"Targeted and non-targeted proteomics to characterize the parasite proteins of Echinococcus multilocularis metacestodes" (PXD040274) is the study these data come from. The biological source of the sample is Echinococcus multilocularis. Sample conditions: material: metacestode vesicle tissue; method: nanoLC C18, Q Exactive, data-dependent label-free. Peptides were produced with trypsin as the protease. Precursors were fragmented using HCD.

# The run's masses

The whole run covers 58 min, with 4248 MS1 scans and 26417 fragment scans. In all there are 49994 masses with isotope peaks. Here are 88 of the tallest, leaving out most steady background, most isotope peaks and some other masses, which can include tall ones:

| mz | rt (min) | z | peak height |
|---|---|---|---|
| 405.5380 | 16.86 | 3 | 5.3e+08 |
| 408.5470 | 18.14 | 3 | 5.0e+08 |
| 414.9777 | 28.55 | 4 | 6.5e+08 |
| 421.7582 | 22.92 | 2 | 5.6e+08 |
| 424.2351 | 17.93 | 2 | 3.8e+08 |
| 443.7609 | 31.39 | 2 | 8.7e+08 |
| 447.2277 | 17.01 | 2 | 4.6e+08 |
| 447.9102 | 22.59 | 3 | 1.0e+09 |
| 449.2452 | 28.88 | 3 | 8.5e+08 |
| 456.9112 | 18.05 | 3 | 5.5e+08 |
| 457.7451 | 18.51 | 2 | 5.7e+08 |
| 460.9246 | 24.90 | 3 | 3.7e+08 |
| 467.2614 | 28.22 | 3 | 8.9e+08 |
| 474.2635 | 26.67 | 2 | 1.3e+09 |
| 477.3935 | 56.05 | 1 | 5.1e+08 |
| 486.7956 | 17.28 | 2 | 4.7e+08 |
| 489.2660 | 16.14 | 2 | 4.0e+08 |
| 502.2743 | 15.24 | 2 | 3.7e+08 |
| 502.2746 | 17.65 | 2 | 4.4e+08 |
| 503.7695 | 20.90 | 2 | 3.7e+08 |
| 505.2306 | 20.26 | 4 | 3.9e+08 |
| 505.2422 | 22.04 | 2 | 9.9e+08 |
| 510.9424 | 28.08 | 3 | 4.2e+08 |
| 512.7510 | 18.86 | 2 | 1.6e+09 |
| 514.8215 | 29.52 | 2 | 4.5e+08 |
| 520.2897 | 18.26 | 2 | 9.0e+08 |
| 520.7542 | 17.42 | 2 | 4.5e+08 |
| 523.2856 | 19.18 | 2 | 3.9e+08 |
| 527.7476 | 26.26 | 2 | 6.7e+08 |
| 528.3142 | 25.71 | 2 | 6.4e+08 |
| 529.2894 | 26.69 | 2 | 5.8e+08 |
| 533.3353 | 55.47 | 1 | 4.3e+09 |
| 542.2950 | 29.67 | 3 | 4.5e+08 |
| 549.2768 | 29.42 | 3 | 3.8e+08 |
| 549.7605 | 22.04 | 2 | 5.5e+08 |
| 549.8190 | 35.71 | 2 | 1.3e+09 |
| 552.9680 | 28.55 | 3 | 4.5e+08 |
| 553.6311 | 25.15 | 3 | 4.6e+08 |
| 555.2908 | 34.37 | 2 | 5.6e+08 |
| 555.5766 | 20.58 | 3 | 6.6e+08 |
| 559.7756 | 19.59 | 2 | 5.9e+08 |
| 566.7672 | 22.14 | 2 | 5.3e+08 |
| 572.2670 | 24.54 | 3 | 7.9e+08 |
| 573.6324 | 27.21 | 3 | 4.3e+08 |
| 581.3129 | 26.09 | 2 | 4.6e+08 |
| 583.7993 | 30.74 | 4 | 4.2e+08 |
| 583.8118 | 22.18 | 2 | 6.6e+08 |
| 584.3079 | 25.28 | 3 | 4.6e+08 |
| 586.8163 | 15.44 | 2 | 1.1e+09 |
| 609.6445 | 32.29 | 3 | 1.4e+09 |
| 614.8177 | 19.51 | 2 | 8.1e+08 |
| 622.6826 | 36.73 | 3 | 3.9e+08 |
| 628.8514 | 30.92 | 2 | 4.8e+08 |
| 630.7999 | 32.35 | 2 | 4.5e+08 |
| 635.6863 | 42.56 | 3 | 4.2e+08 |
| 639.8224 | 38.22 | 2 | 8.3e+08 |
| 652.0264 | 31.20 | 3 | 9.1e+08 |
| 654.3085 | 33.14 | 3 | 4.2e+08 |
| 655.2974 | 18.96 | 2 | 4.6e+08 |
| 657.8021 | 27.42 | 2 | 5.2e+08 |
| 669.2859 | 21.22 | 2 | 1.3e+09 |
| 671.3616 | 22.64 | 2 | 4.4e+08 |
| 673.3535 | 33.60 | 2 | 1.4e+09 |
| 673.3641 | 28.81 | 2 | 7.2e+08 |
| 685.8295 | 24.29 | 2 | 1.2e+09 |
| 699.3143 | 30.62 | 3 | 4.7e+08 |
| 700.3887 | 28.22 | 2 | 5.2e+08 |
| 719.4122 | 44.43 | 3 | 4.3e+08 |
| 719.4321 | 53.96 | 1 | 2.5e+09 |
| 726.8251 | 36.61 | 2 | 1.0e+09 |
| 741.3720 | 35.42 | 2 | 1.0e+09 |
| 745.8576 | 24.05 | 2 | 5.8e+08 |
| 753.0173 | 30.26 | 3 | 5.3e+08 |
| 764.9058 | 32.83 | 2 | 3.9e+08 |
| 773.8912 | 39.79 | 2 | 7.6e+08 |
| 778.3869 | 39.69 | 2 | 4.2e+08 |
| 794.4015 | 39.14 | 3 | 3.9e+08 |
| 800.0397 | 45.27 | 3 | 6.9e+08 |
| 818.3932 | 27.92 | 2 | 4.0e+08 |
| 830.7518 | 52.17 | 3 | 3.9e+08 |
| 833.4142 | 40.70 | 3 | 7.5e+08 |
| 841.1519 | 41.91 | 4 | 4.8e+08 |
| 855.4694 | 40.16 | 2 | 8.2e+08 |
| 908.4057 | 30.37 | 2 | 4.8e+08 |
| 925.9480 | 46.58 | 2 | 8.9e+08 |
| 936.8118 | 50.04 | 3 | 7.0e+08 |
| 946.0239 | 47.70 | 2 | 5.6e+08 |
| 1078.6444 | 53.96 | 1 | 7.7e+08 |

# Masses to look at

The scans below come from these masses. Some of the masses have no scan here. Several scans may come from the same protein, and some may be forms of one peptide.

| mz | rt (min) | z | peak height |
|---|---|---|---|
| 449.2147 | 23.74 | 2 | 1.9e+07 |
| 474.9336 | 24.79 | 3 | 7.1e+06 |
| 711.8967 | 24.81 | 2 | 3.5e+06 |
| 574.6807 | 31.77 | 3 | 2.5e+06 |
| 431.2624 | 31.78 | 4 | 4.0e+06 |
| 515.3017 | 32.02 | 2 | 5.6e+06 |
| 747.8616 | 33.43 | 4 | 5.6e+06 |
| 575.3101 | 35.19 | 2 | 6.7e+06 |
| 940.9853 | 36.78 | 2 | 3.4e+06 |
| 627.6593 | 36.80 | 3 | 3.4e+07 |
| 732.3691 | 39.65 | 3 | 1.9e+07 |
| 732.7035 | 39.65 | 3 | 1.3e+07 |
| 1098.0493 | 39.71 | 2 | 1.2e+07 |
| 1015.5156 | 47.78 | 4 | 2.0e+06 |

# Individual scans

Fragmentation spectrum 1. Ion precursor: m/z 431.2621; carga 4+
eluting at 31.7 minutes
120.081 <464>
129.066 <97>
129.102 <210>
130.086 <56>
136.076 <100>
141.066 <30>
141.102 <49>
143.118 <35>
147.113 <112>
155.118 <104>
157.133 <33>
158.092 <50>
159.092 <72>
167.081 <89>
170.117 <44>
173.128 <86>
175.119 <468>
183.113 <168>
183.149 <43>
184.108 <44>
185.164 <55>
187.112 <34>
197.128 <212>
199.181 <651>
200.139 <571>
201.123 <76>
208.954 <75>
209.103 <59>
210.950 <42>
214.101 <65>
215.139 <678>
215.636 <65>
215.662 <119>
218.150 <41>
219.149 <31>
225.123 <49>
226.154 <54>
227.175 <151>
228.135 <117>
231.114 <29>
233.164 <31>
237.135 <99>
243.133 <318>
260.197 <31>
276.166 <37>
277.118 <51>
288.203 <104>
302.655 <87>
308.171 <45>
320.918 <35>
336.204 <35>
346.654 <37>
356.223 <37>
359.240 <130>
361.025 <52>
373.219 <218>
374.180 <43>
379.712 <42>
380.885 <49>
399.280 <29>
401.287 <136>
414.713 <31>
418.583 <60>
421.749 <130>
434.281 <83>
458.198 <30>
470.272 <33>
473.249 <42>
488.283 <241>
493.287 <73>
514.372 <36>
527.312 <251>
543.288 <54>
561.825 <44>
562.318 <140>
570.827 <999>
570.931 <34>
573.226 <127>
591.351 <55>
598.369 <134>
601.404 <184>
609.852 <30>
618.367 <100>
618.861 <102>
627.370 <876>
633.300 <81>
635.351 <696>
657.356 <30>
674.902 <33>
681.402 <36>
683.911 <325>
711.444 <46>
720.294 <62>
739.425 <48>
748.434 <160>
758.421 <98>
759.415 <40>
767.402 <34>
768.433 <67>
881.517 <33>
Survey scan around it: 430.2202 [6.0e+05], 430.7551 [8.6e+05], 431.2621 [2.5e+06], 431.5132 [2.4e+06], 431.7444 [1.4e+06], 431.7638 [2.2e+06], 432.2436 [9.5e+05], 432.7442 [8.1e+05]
Sequence: LLEILSGERLPKPTR
Probability correct: 0.99
Source protein: Spectrin beta chain (EmuJ_000849000, A0A068YF82)
Identified fragments:
y1	175.119
y2	276.166
y3	373.219
y3++	187.112
y5	598.369
y7++	434.281
y9++	527.312
y10++	570.827
y10+++	380.885
y11++	627.370
y11+++	418.583
y12++	683.911
y13++	748.434
b2	227.175
y1-NH3	158.092
y10-H2O++	561.825
y10-NH3++	562.318
y11-H2O++	618.367
y11-NH3++	618.861
y12-H2O++	674.902
y13-H2O++	739.425
a2	199.181

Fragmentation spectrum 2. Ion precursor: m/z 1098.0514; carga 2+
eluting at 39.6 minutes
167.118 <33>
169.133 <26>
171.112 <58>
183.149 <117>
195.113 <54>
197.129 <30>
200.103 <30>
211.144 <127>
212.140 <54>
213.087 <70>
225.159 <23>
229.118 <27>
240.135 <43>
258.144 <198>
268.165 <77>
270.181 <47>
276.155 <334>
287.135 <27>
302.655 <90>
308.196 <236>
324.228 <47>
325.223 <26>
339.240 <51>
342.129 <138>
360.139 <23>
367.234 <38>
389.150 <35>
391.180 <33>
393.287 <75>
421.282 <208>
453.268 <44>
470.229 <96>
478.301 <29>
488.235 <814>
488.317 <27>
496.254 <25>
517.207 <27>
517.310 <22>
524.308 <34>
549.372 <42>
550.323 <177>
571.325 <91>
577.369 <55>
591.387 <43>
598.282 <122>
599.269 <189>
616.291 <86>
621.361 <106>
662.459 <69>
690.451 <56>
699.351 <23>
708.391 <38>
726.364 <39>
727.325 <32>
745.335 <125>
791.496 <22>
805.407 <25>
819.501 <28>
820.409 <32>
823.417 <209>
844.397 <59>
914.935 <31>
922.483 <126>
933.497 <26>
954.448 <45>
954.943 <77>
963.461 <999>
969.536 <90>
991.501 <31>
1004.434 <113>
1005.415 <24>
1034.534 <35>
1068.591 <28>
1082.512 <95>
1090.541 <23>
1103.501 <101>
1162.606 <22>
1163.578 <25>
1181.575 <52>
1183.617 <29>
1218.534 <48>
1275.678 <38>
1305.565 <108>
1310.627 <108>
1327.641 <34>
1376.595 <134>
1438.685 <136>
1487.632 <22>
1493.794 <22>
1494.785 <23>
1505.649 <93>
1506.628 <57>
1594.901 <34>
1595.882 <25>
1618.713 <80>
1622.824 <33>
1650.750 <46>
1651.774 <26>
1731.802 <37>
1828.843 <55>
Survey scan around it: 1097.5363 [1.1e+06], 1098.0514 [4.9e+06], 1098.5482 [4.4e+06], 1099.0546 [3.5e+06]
Sequence: LGVPPLLEASDVC[+57.0215]VEQPDEK
Probability correct: 0.99
Source protein: Spectrin beta chain (EmuJ_000849000, A0A068YF82)
Identified fragments:
y2	276.155
y3	391.180
y4	488.235
y5	616.291
y6	745.335
y7	844.397
y8	1004.434
y9	1103.501
y10	1218.534
y11	1305.565
y12	1376.595
y13	1505.649
y14	1618.713
y15	1731.802
y16	1828.843
y16++	914.935
y17++	963.461
b2	171.112
b3	270.181
b4	367.234
b6	577.369
b7	690.451
b8	819.501
y2-H2O	258.144
y4-H2O	470.229
y5-H2O	598.282
y5-NH3	599.269
y6-H2O	727.325
y13-H2O	1487.632
y17-H2O++	954.448
y17-NH3++	954.943
a4	339.240
a6	549.372
a7	662.459
a8	791.496
internal-PP-CO	167.118
internal-VP-CO	169.133
internal-PL-CO	183.149
internal-PP	195.113
internal-VP	197.129
internal-PL	211.144
internal-PD	213.087
internal-VE	229.118
internal-PPL	308.196
internal-PLL	324.228
internal-PDE	342.129
internal-C[+57.0215]VE	389.150
internal-PPLL	421.282
internal-PLLE	453.268
internal-C[+57.0215]VEQ	517.207
internal-PLLEA	524.308
internal-PPLLE	550.323
internal-PPLLEA	621.361

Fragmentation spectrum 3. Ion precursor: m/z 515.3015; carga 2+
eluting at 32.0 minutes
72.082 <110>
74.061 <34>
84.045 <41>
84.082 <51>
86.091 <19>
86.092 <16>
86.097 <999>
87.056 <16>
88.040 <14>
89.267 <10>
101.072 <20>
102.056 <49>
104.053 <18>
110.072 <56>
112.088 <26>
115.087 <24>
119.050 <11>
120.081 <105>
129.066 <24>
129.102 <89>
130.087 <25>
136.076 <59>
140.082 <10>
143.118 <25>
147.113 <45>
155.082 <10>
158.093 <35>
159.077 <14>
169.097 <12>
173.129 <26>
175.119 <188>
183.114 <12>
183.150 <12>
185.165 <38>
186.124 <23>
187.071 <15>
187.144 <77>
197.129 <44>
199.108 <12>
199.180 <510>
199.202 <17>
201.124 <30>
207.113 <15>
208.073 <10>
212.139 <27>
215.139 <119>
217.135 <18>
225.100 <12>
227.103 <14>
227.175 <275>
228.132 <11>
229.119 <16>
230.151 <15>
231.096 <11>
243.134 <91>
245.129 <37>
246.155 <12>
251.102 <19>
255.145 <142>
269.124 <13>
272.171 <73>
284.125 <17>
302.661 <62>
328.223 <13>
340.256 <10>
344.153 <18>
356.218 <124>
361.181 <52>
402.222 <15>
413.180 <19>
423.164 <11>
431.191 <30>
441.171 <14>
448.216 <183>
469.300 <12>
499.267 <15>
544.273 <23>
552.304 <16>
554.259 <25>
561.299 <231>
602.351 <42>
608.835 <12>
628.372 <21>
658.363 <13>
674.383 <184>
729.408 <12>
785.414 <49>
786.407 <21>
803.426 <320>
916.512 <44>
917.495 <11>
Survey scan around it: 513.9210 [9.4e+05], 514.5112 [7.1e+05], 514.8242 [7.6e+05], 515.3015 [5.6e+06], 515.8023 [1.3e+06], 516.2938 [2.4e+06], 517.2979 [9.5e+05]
Sequence: LLEILSGER
Probability correct: 0.99
Source protein: Spectrin beta chain (EmuJ_000849000, A0A068YF82)
Identified fragments:
y1	175.119
y3	361.181
y4	448.216
y5	561.299
y6	674.383
y7	803.426
y8	916.512
b2	227.175
b3	356.218
b4	469.300
y1-NH3	158.093
y3-NH3	344.153
y4-NH3	431.191
y5-NH3	544.273
y7-H2O	785.414
a2	199.180
a3	328.223
internal-GE-CO	159.077
internal-LS-CO	173.129
internal-LS-H2O	183.114
internal-GE	187.071
internal-LS	201.124
internal-LE-CO	215.139
internal-LE	243.134
imm. E-H2O	84.045
imm. L/I	86.097
imm. E	102.056
imm. R-NH3	112.088

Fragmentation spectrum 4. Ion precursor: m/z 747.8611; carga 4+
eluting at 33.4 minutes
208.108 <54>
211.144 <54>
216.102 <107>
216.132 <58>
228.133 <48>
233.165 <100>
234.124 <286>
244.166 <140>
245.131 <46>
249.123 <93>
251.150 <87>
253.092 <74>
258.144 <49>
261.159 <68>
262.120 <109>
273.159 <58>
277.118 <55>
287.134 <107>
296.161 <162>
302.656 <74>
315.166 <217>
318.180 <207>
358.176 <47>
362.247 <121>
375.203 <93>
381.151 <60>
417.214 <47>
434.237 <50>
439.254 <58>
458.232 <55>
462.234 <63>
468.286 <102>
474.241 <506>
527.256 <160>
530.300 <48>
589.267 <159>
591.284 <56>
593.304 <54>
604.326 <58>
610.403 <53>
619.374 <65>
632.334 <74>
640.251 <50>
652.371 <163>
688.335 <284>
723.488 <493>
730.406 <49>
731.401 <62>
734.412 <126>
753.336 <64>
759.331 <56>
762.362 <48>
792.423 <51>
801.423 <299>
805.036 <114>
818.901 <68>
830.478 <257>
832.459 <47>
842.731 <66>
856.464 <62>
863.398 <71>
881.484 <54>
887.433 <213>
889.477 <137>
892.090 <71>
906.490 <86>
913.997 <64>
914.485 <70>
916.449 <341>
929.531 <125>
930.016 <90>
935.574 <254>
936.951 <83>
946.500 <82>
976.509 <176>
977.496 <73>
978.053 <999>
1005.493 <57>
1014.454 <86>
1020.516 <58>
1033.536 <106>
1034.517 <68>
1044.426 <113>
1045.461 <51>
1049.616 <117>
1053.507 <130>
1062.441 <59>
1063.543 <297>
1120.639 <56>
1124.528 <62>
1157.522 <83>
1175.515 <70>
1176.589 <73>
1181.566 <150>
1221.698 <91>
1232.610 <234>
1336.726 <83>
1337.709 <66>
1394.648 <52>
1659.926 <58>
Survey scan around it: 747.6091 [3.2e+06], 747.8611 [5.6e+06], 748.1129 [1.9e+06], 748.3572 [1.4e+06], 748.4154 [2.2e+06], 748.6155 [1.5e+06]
Sequence: SLNFLC[+57.0215]DQHVHLENVGAHDIVDGNQR at M+1
Probability correct: 0.98
Source protein: Spectrin beta chain (EmuJ_000849000, A0A068YF82)
Identified fragments:
y3	417.214
y4	474.241
y5	589.267
y6	688.335
y7	801.423
y8	916.449
y9	1053.507
y9++	527.256
y10	1124.528
y11	1181.566
y11++	591.284
y14++	762.362
y15++	818.901
y16++	887.433
y18++	1005.493
y21+++	805.036
y22+++	842.731
b3	315.166
b4	462.234
a4	434.237
internal-VGA	228.133
internal-LNF	375.203
internal-DQH	381.151

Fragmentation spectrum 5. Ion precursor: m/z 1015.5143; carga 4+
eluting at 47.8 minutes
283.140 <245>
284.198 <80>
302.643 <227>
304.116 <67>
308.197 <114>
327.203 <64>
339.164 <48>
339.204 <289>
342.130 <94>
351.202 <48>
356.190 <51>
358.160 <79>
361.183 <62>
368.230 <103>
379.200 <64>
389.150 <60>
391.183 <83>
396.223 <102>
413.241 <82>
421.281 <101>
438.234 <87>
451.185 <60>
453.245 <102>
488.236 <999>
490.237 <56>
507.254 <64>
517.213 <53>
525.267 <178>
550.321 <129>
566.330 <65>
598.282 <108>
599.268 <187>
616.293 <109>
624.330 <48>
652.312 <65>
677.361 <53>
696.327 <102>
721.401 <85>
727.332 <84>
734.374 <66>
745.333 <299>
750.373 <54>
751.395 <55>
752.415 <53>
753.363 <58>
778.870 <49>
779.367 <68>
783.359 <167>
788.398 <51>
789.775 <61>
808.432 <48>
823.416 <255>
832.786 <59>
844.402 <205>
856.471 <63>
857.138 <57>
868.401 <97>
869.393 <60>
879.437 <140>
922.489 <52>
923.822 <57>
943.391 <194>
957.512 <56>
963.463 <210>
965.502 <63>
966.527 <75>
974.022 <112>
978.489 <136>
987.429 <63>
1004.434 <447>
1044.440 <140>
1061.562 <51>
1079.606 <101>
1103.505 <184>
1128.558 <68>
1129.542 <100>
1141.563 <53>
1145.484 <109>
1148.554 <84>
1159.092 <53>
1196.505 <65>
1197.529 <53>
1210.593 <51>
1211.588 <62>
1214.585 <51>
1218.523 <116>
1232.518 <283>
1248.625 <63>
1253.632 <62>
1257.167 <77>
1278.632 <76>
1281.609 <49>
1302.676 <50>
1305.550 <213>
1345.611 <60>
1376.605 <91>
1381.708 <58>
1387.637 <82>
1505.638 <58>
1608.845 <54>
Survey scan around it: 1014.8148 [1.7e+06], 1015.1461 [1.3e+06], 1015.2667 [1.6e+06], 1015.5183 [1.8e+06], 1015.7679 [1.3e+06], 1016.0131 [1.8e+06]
Sequence: ANPIQNLQNAFTVAHDKLGVPPLLEASDVC[+57.0215]VEQPDEK at M+2
Probability correct: 0.55
Runners-up: ANPIQ[+0.9840]NLQNAFTVAHDKLGVPPLLEASDVC[+57.0215]VEQPDEK at M+1, 0.20; ANPIQNLQN[+0.9840]AFTVAHDKLGVPPLLEASDVC[+57.0215]VEQPDEK at M+1, 0.05; ANPIQN[+0.9840]LQNAFTVAHDKLGVPPLLEASDVC[+57.0215]VEQPDEK at M+1, 0.05
The extra dalton could be deamidation or an isotope peak.
Source protein: Spectrin beta chain (EmuJ_000849000, A0A068YF82)
Identified fragments (best match):
y3	391.183
y4	488.236
y5	616.293
y6	745.333
y7	844.402
y8	1004.434
y9	1103.505
y10	1218.523
y11	1305.550
y12	1376.605
y13	1505.638
y17++	963.463
b3	283.140
b4	396.223
y5-H2O	598.282
y5-NH3	599.268
y6-H2O	727.332
y22-H2O++	1210.593
b4-NH3	379.200
b5-NH3	507.254
b7-NH3	734.374
a4	368.230
internal-PPL	308.197
internal-PIQ	339.204
internal-PDE	342.130
internal-GVPP	351.202
internal-IQN	356.190
internal-C[+57.0215]VE	389.150
internal-PPLL	421.281
internal-NPIQ	453.245
internal-PPLLE	550.321
internal-PIQNL	566.330

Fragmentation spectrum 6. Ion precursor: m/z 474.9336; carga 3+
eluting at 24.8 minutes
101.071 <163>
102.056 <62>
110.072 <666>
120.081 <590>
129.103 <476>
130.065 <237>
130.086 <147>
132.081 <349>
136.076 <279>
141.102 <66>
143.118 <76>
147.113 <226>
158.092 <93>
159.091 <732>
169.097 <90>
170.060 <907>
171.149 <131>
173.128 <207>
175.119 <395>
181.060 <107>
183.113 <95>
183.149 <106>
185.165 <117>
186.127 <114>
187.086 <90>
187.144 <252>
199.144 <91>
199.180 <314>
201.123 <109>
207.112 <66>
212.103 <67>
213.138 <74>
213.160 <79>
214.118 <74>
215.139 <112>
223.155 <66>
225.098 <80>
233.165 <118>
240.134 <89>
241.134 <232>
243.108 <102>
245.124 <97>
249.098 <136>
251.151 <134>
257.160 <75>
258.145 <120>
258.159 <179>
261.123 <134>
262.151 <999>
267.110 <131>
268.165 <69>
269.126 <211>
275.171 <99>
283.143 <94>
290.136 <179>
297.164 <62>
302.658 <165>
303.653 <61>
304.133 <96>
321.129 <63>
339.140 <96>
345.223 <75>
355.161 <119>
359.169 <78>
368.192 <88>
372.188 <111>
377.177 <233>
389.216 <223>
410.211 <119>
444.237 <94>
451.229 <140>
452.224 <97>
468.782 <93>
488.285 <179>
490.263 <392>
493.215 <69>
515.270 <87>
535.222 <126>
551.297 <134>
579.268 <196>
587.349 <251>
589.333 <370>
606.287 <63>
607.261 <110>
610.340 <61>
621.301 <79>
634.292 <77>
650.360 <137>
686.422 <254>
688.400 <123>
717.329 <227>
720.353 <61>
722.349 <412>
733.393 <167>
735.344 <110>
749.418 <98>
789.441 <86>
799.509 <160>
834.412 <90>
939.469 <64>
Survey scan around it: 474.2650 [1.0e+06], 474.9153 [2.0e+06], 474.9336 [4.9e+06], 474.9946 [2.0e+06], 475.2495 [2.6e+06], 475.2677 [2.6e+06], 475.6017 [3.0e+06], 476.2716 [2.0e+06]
Sequence: WVNSHLVVVNQK
Probability correct: 0.99
Source protein: Spectrin beta chain (EmuJ_000849000, A0A068YF82)
Identified fragments:
y1	147.113
y2	275.171
y3	389.216
y4	488.285
y5	587.349
y6	686.422
y7	799.509
y8++	468.782
y1-H2O	129.103
y1-NH3	130.086
y2-H2O	257.160
y2-NH3	258.145
y3-NH3	372.188
y11-NH3++	610.340
b5-H2O	606.287
b5-NH3	607.261
b5-NH3++	304.133
b6-NH3	720.353
b7-NH3++	410.211
a2	258.159
internal-NSH-H2O	321.129
internal-NSH	339.140
internal-NSHL	452.224
imm. Q	101.071
imm. H	110.072
imm. W	159.091
Probably co-isolated: EHPNGVTVVLDSR, 3+, precursor 474.92. Ions: y1 175.119, y2 262.151, b2 267.110, y3 377.177, y4 490.263, b5 535.222, y5 589.333, b6 634.292, y6 688.400, b7 735.344, b8 834.412

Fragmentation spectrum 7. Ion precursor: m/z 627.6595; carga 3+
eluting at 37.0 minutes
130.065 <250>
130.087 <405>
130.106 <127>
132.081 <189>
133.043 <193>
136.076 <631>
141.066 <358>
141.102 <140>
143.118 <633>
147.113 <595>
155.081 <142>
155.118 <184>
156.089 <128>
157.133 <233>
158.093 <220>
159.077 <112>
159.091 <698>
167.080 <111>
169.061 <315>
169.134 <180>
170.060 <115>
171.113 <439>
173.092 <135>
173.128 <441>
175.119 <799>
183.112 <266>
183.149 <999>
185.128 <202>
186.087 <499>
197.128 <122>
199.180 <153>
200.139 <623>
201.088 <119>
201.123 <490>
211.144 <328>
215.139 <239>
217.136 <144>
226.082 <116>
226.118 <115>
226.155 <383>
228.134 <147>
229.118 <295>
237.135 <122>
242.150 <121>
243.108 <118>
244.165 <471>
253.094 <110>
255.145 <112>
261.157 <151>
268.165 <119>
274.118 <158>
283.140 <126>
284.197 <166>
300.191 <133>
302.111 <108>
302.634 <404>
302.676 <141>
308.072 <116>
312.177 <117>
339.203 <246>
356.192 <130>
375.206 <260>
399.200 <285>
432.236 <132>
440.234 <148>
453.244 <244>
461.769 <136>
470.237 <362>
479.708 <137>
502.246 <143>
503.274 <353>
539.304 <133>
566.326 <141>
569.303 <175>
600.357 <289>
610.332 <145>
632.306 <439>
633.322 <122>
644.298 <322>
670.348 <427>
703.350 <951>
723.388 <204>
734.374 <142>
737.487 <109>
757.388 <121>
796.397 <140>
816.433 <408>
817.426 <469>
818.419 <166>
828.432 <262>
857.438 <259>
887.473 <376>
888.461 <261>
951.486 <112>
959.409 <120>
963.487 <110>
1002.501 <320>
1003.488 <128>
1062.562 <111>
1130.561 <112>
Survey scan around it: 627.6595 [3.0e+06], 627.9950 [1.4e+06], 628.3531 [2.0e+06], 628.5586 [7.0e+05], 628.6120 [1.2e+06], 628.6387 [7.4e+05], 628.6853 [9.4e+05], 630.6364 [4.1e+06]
Sequence: ANPIQNLQNAFTVAHDK
Probability correct: 0.99
Source protein: Spectrin beta chain (EmuJ_000849000, A0A068YF82)
Identified fragments:
y1	147.113
y3	399.200
y4	470.237
y5	569.303
y6	670.348
y7	817.426
y8	888.461
y9	1002.501
y10	1130.561
b2	186.087
b3	283.140
y1-NH3	130.087
b2-NH3	169.061
b7-NH3	734.374
a2	158.093
a3	255.145

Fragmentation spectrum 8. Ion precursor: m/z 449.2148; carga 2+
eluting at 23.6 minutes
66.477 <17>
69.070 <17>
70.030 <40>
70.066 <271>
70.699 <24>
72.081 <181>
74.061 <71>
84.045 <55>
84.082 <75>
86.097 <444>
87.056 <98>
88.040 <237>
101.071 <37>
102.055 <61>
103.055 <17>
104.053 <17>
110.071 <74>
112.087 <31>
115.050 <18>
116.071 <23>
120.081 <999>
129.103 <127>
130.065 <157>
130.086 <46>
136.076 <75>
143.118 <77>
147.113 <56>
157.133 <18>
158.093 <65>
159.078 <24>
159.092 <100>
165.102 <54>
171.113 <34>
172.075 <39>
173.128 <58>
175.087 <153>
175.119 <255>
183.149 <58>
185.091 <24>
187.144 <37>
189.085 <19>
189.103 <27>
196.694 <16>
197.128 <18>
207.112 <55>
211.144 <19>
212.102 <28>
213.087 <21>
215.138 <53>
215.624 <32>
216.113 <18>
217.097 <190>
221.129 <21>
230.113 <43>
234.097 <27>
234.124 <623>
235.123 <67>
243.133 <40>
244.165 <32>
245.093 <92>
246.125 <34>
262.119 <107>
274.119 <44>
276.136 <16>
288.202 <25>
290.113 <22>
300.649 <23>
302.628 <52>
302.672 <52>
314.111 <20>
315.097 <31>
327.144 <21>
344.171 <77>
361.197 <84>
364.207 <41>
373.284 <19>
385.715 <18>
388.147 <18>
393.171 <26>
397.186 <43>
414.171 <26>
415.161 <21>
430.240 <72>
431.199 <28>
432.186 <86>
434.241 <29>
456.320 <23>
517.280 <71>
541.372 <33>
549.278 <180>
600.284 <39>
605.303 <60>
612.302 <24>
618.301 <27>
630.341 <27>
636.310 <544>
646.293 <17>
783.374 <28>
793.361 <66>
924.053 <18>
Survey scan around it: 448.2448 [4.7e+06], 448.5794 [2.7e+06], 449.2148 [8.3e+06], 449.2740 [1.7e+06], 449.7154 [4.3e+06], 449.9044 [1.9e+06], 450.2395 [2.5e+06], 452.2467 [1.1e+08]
Sequence: NFSTSWR
Probability correct: 0.99
Source protein: Spectrin beta chain (EmuJ_000849000, A0A068YF82)
Identified fragments:
y1	175.119
y2	361.197
y4	549.278
y5	636.310
y6	783.374
b2	262.119
y1-NH3	158.093
y2-NH3	344.171
y5-H2O	618.301
b2-NH3	245.093
b4-H2O	432.186
a1	87.056
a2	234.124
internal-ST	189.085
internal-SW-CO	246.125
internal-SW	274.119
imm. T	74.061
imm. R-NH3	112.087
imm. F	120.081
imm. W	159.092

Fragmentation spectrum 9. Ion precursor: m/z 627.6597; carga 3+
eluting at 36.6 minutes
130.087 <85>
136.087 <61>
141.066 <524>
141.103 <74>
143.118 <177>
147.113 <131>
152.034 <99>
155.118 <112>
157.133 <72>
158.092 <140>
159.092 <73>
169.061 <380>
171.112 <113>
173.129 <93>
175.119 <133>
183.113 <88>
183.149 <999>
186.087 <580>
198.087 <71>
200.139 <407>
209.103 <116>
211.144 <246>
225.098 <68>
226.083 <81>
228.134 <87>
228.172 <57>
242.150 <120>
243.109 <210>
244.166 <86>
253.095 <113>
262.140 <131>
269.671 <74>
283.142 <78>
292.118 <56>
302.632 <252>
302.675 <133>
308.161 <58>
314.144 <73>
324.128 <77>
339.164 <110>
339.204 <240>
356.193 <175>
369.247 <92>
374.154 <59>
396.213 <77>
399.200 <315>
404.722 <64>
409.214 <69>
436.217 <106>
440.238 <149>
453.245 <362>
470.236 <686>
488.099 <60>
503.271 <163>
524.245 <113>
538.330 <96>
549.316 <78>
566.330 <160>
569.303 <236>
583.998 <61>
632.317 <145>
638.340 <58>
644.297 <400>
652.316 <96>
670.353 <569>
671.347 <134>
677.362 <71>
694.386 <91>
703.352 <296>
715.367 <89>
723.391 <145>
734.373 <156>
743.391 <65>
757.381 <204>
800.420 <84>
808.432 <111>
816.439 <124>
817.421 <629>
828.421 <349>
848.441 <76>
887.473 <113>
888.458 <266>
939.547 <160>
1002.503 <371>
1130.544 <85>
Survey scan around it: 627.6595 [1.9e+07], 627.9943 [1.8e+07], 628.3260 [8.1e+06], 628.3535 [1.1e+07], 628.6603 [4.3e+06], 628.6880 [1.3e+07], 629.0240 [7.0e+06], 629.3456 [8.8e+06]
Same precursor as scan 7 and at about the same time. Shared peaks include that scan's y1, y3, y4, y5, y6, y7, y8 and y9.
Sequence: ANPIQNLQNAFTVAHDK
Probability correct: 0.99
Source protein: Spectrin beta chain (EmuJ_000849000, A0A068YF82)
Identified fragments:
y1	147.113
y2	262.140
y3	399.200
y4	470.236
y5	569.303
y6	670.353
y7	817.421
y7++	409.214
y8	888.458
y9	1002.503
y15++	848.441
b2	186.087
b3	283.142
y1-NH3	130.087
y8-NH3++	436.217
b2-NH3	169.061
a2	158.092
internal-QNA	314.144
internal-AHD	324.128
internal-PIQ	339.204
internal-IQN	356.193
internal-NPIQ	453.245
internal-PIQNL	566.330
internal-PIQNLQ	694.386

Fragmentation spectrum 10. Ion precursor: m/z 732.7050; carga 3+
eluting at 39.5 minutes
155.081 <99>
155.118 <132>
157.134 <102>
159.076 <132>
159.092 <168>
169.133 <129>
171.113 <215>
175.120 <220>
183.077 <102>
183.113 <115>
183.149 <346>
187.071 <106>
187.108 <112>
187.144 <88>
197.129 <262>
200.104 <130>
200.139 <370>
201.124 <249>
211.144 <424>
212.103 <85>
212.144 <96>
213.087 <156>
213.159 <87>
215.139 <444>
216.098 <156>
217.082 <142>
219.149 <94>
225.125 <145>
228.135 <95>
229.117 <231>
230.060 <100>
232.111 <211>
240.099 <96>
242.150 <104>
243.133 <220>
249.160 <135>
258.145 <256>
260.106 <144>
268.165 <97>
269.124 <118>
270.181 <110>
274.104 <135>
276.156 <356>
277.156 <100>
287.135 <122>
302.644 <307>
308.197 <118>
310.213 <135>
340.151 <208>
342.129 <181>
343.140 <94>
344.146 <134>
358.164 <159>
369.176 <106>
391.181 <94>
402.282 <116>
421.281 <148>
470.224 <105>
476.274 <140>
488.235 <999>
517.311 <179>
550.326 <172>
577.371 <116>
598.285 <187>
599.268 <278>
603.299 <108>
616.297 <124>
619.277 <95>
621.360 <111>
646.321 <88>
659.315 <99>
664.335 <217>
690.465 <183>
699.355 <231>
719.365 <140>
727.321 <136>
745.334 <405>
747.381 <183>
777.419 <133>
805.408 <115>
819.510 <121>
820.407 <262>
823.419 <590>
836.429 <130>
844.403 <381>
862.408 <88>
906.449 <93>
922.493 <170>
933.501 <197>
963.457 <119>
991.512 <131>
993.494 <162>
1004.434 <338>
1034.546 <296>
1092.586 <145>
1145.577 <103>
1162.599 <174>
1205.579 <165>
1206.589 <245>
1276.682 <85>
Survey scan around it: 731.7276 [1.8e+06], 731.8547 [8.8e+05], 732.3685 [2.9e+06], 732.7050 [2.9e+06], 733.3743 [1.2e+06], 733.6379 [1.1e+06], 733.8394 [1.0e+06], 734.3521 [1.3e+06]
Sequence: LGVPPLLEASDVC[+57.0215]VEQPDEK at M+1
Probability correct: 0.99
Source protein: Spectrin beta chain (EmuJ_000849000, A0A068YF82)
Identified fragments:
y2	276.156
y3	391.181
y4	488.235
y5	616.297
y6	745.334
y7	844.403
y8	1004.434
y17++	963.457
b2	171.113
b3	270.181
b6	577.371
b7	690.465
b8	819.510
b11	1092.586
y2-H2O	258.145
y4-H2O	470.224
y5-H2O	598.285
y5-NH3	599.268
y6-H2O	727.321
internal-ASD	274.104
internal-PPL	308.197
internal-PDE	342.129
internal-PPLL	421.281
internal-PPLLE	550.326
internal-PPLLEA	621.360

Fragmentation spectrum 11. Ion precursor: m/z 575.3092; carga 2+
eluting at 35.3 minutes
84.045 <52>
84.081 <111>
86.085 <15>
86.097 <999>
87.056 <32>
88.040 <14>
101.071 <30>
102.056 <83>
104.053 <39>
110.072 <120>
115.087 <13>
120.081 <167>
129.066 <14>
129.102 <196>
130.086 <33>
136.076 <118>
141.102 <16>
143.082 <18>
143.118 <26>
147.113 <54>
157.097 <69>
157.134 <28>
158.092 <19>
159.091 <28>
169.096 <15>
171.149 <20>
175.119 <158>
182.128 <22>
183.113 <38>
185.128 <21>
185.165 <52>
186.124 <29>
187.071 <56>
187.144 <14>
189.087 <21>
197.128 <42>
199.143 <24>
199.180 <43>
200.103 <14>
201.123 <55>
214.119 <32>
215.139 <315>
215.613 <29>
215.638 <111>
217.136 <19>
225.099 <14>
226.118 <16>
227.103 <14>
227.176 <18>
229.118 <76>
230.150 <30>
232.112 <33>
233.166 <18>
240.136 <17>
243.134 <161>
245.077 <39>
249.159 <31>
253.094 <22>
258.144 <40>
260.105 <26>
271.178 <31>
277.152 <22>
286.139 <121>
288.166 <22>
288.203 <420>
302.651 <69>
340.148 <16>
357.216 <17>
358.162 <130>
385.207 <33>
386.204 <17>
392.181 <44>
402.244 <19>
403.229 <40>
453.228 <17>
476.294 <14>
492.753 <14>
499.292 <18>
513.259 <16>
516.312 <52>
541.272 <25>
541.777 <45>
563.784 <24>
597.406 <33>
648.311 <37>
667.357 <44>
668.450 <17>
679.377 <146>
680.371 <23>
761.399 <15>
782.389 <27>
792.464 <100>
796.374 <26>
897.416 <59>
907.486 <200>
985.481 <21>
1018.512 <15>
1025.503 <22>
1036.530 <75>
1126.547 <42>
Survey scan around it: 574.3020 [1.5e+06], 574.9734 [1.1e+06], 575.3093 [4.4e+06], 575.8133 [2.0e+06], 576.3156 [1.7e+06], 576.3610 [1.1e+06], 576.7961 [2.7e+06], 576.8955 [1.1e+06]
Sequence: IEDLYLDLR
Probability correct: 0.99
Source protein: Spectrin beta chain (EmuJ_000849000, A0A068YF82)
Identified fragments:
y1	175.119
y2	288.203
y3	403.229
y4	516.312
y5	679.377
y6	792.464
y7	907.486
y8	1036.530
b2	243.134
b3	358.162
y1-NH3	158.092
y2-NH3	271.178
y3-NH3	386.204
y4-NH3	499.292
y8-H2O	1018.512
b3-H2O	340.148
a2	215.139
internal-DL-CO	201.123
internal-DL	229.118
internal-ED	245.077
internal-LY-CO	249.159
internal-LY	277.152
internal-DLY	392.181
imm. E-H2O	84.045
imm. L/I	86.097
imm. D	88.040
imm. E	102.056
imm. Y	136.076
Probably co-isolated: VGEVVITKDDTLFMR, 3+, precursor 574.98. Ions: b2 157.097, b3 286.139, b4 385.207, y3 453.228, y5 667.357, y6 782.389, y7 897.416, y8 1025.503

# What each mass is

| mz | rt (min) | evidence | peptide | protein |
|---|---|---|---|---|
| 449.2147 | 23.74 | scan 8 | NFSTSWR | Spectrin beta chain (A0A068YF82) |
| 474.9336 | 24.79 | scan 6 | WVNSHLVVVNQK | Spectrin beta chain (A0A068YF82) |
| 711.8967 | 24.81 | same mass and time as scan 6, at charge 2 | WVNSHLVVVNQK | Spectrin beta chain (A0A068YF82) |
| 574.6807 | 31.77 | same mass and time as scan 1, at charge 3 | LLEILSGERLPKPTR | Spectrin beta chain (A0A068YF82) |
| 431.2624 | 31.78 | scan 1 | LLEILSGERLPKPTR | Spectrin beta chain (A0A068YF82) |
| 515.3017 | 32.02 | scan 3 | LLEILSGER | Spectrin beta chain (A0A068YF82) |
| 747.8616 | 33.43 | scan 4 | SLNFLC[+57.0215]DQHVHLENVGAHDIVDGNQR at M+1 | Spectrin beta chain (A0A068YF82) |
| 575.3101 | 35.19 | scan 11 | IEDLYLDLR | Spectrin beta chain (A0A068YF82) |
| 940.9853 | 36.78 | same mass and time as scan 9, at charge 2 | ANPIQNLQNAFTVAHDK | Spectrin beta chain (A0A068YF82) |
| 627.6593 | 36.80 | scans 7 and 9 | ANPIQNLQNAFTVAHDK | Spectrin beta chain (A0A068YF82) |
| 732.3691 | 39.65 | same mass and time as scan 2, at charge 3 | LGVPPLLEASDVC[+57.0215]VEQPDEK | Spectrin beta chain (A0A068YF82) |
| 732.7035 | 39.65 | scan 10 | LGVPPLLEASDVC[+57.0215]VEQPDEK at M+1 | Spectrin beta chain (A0A068YF82) |
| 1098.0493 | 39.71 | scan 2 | LGVPPLLEASDVC[+57.0215]VEQPDEK | Spectrin beta chain (A0A068YF82) |
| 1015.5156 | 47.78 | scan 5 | ANPIQNLQNAFTVAHDKLGVPPLLEASDVC[+57.0215]VEQPDEK at M+2 (uncertain) | Spectrin beta chain (A0A068YF82) |

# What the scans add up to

- Scans 1, 2, 3, 4, 5, 6, 7, 8, 9, 10 and 11: 9 peptides of Spectrin beta chain (EmuJ_000849000, A0A068YF82). These scans cover residues 49-69, 77-91, 105-130, 183-189 and 214-250 of its 2332 residues.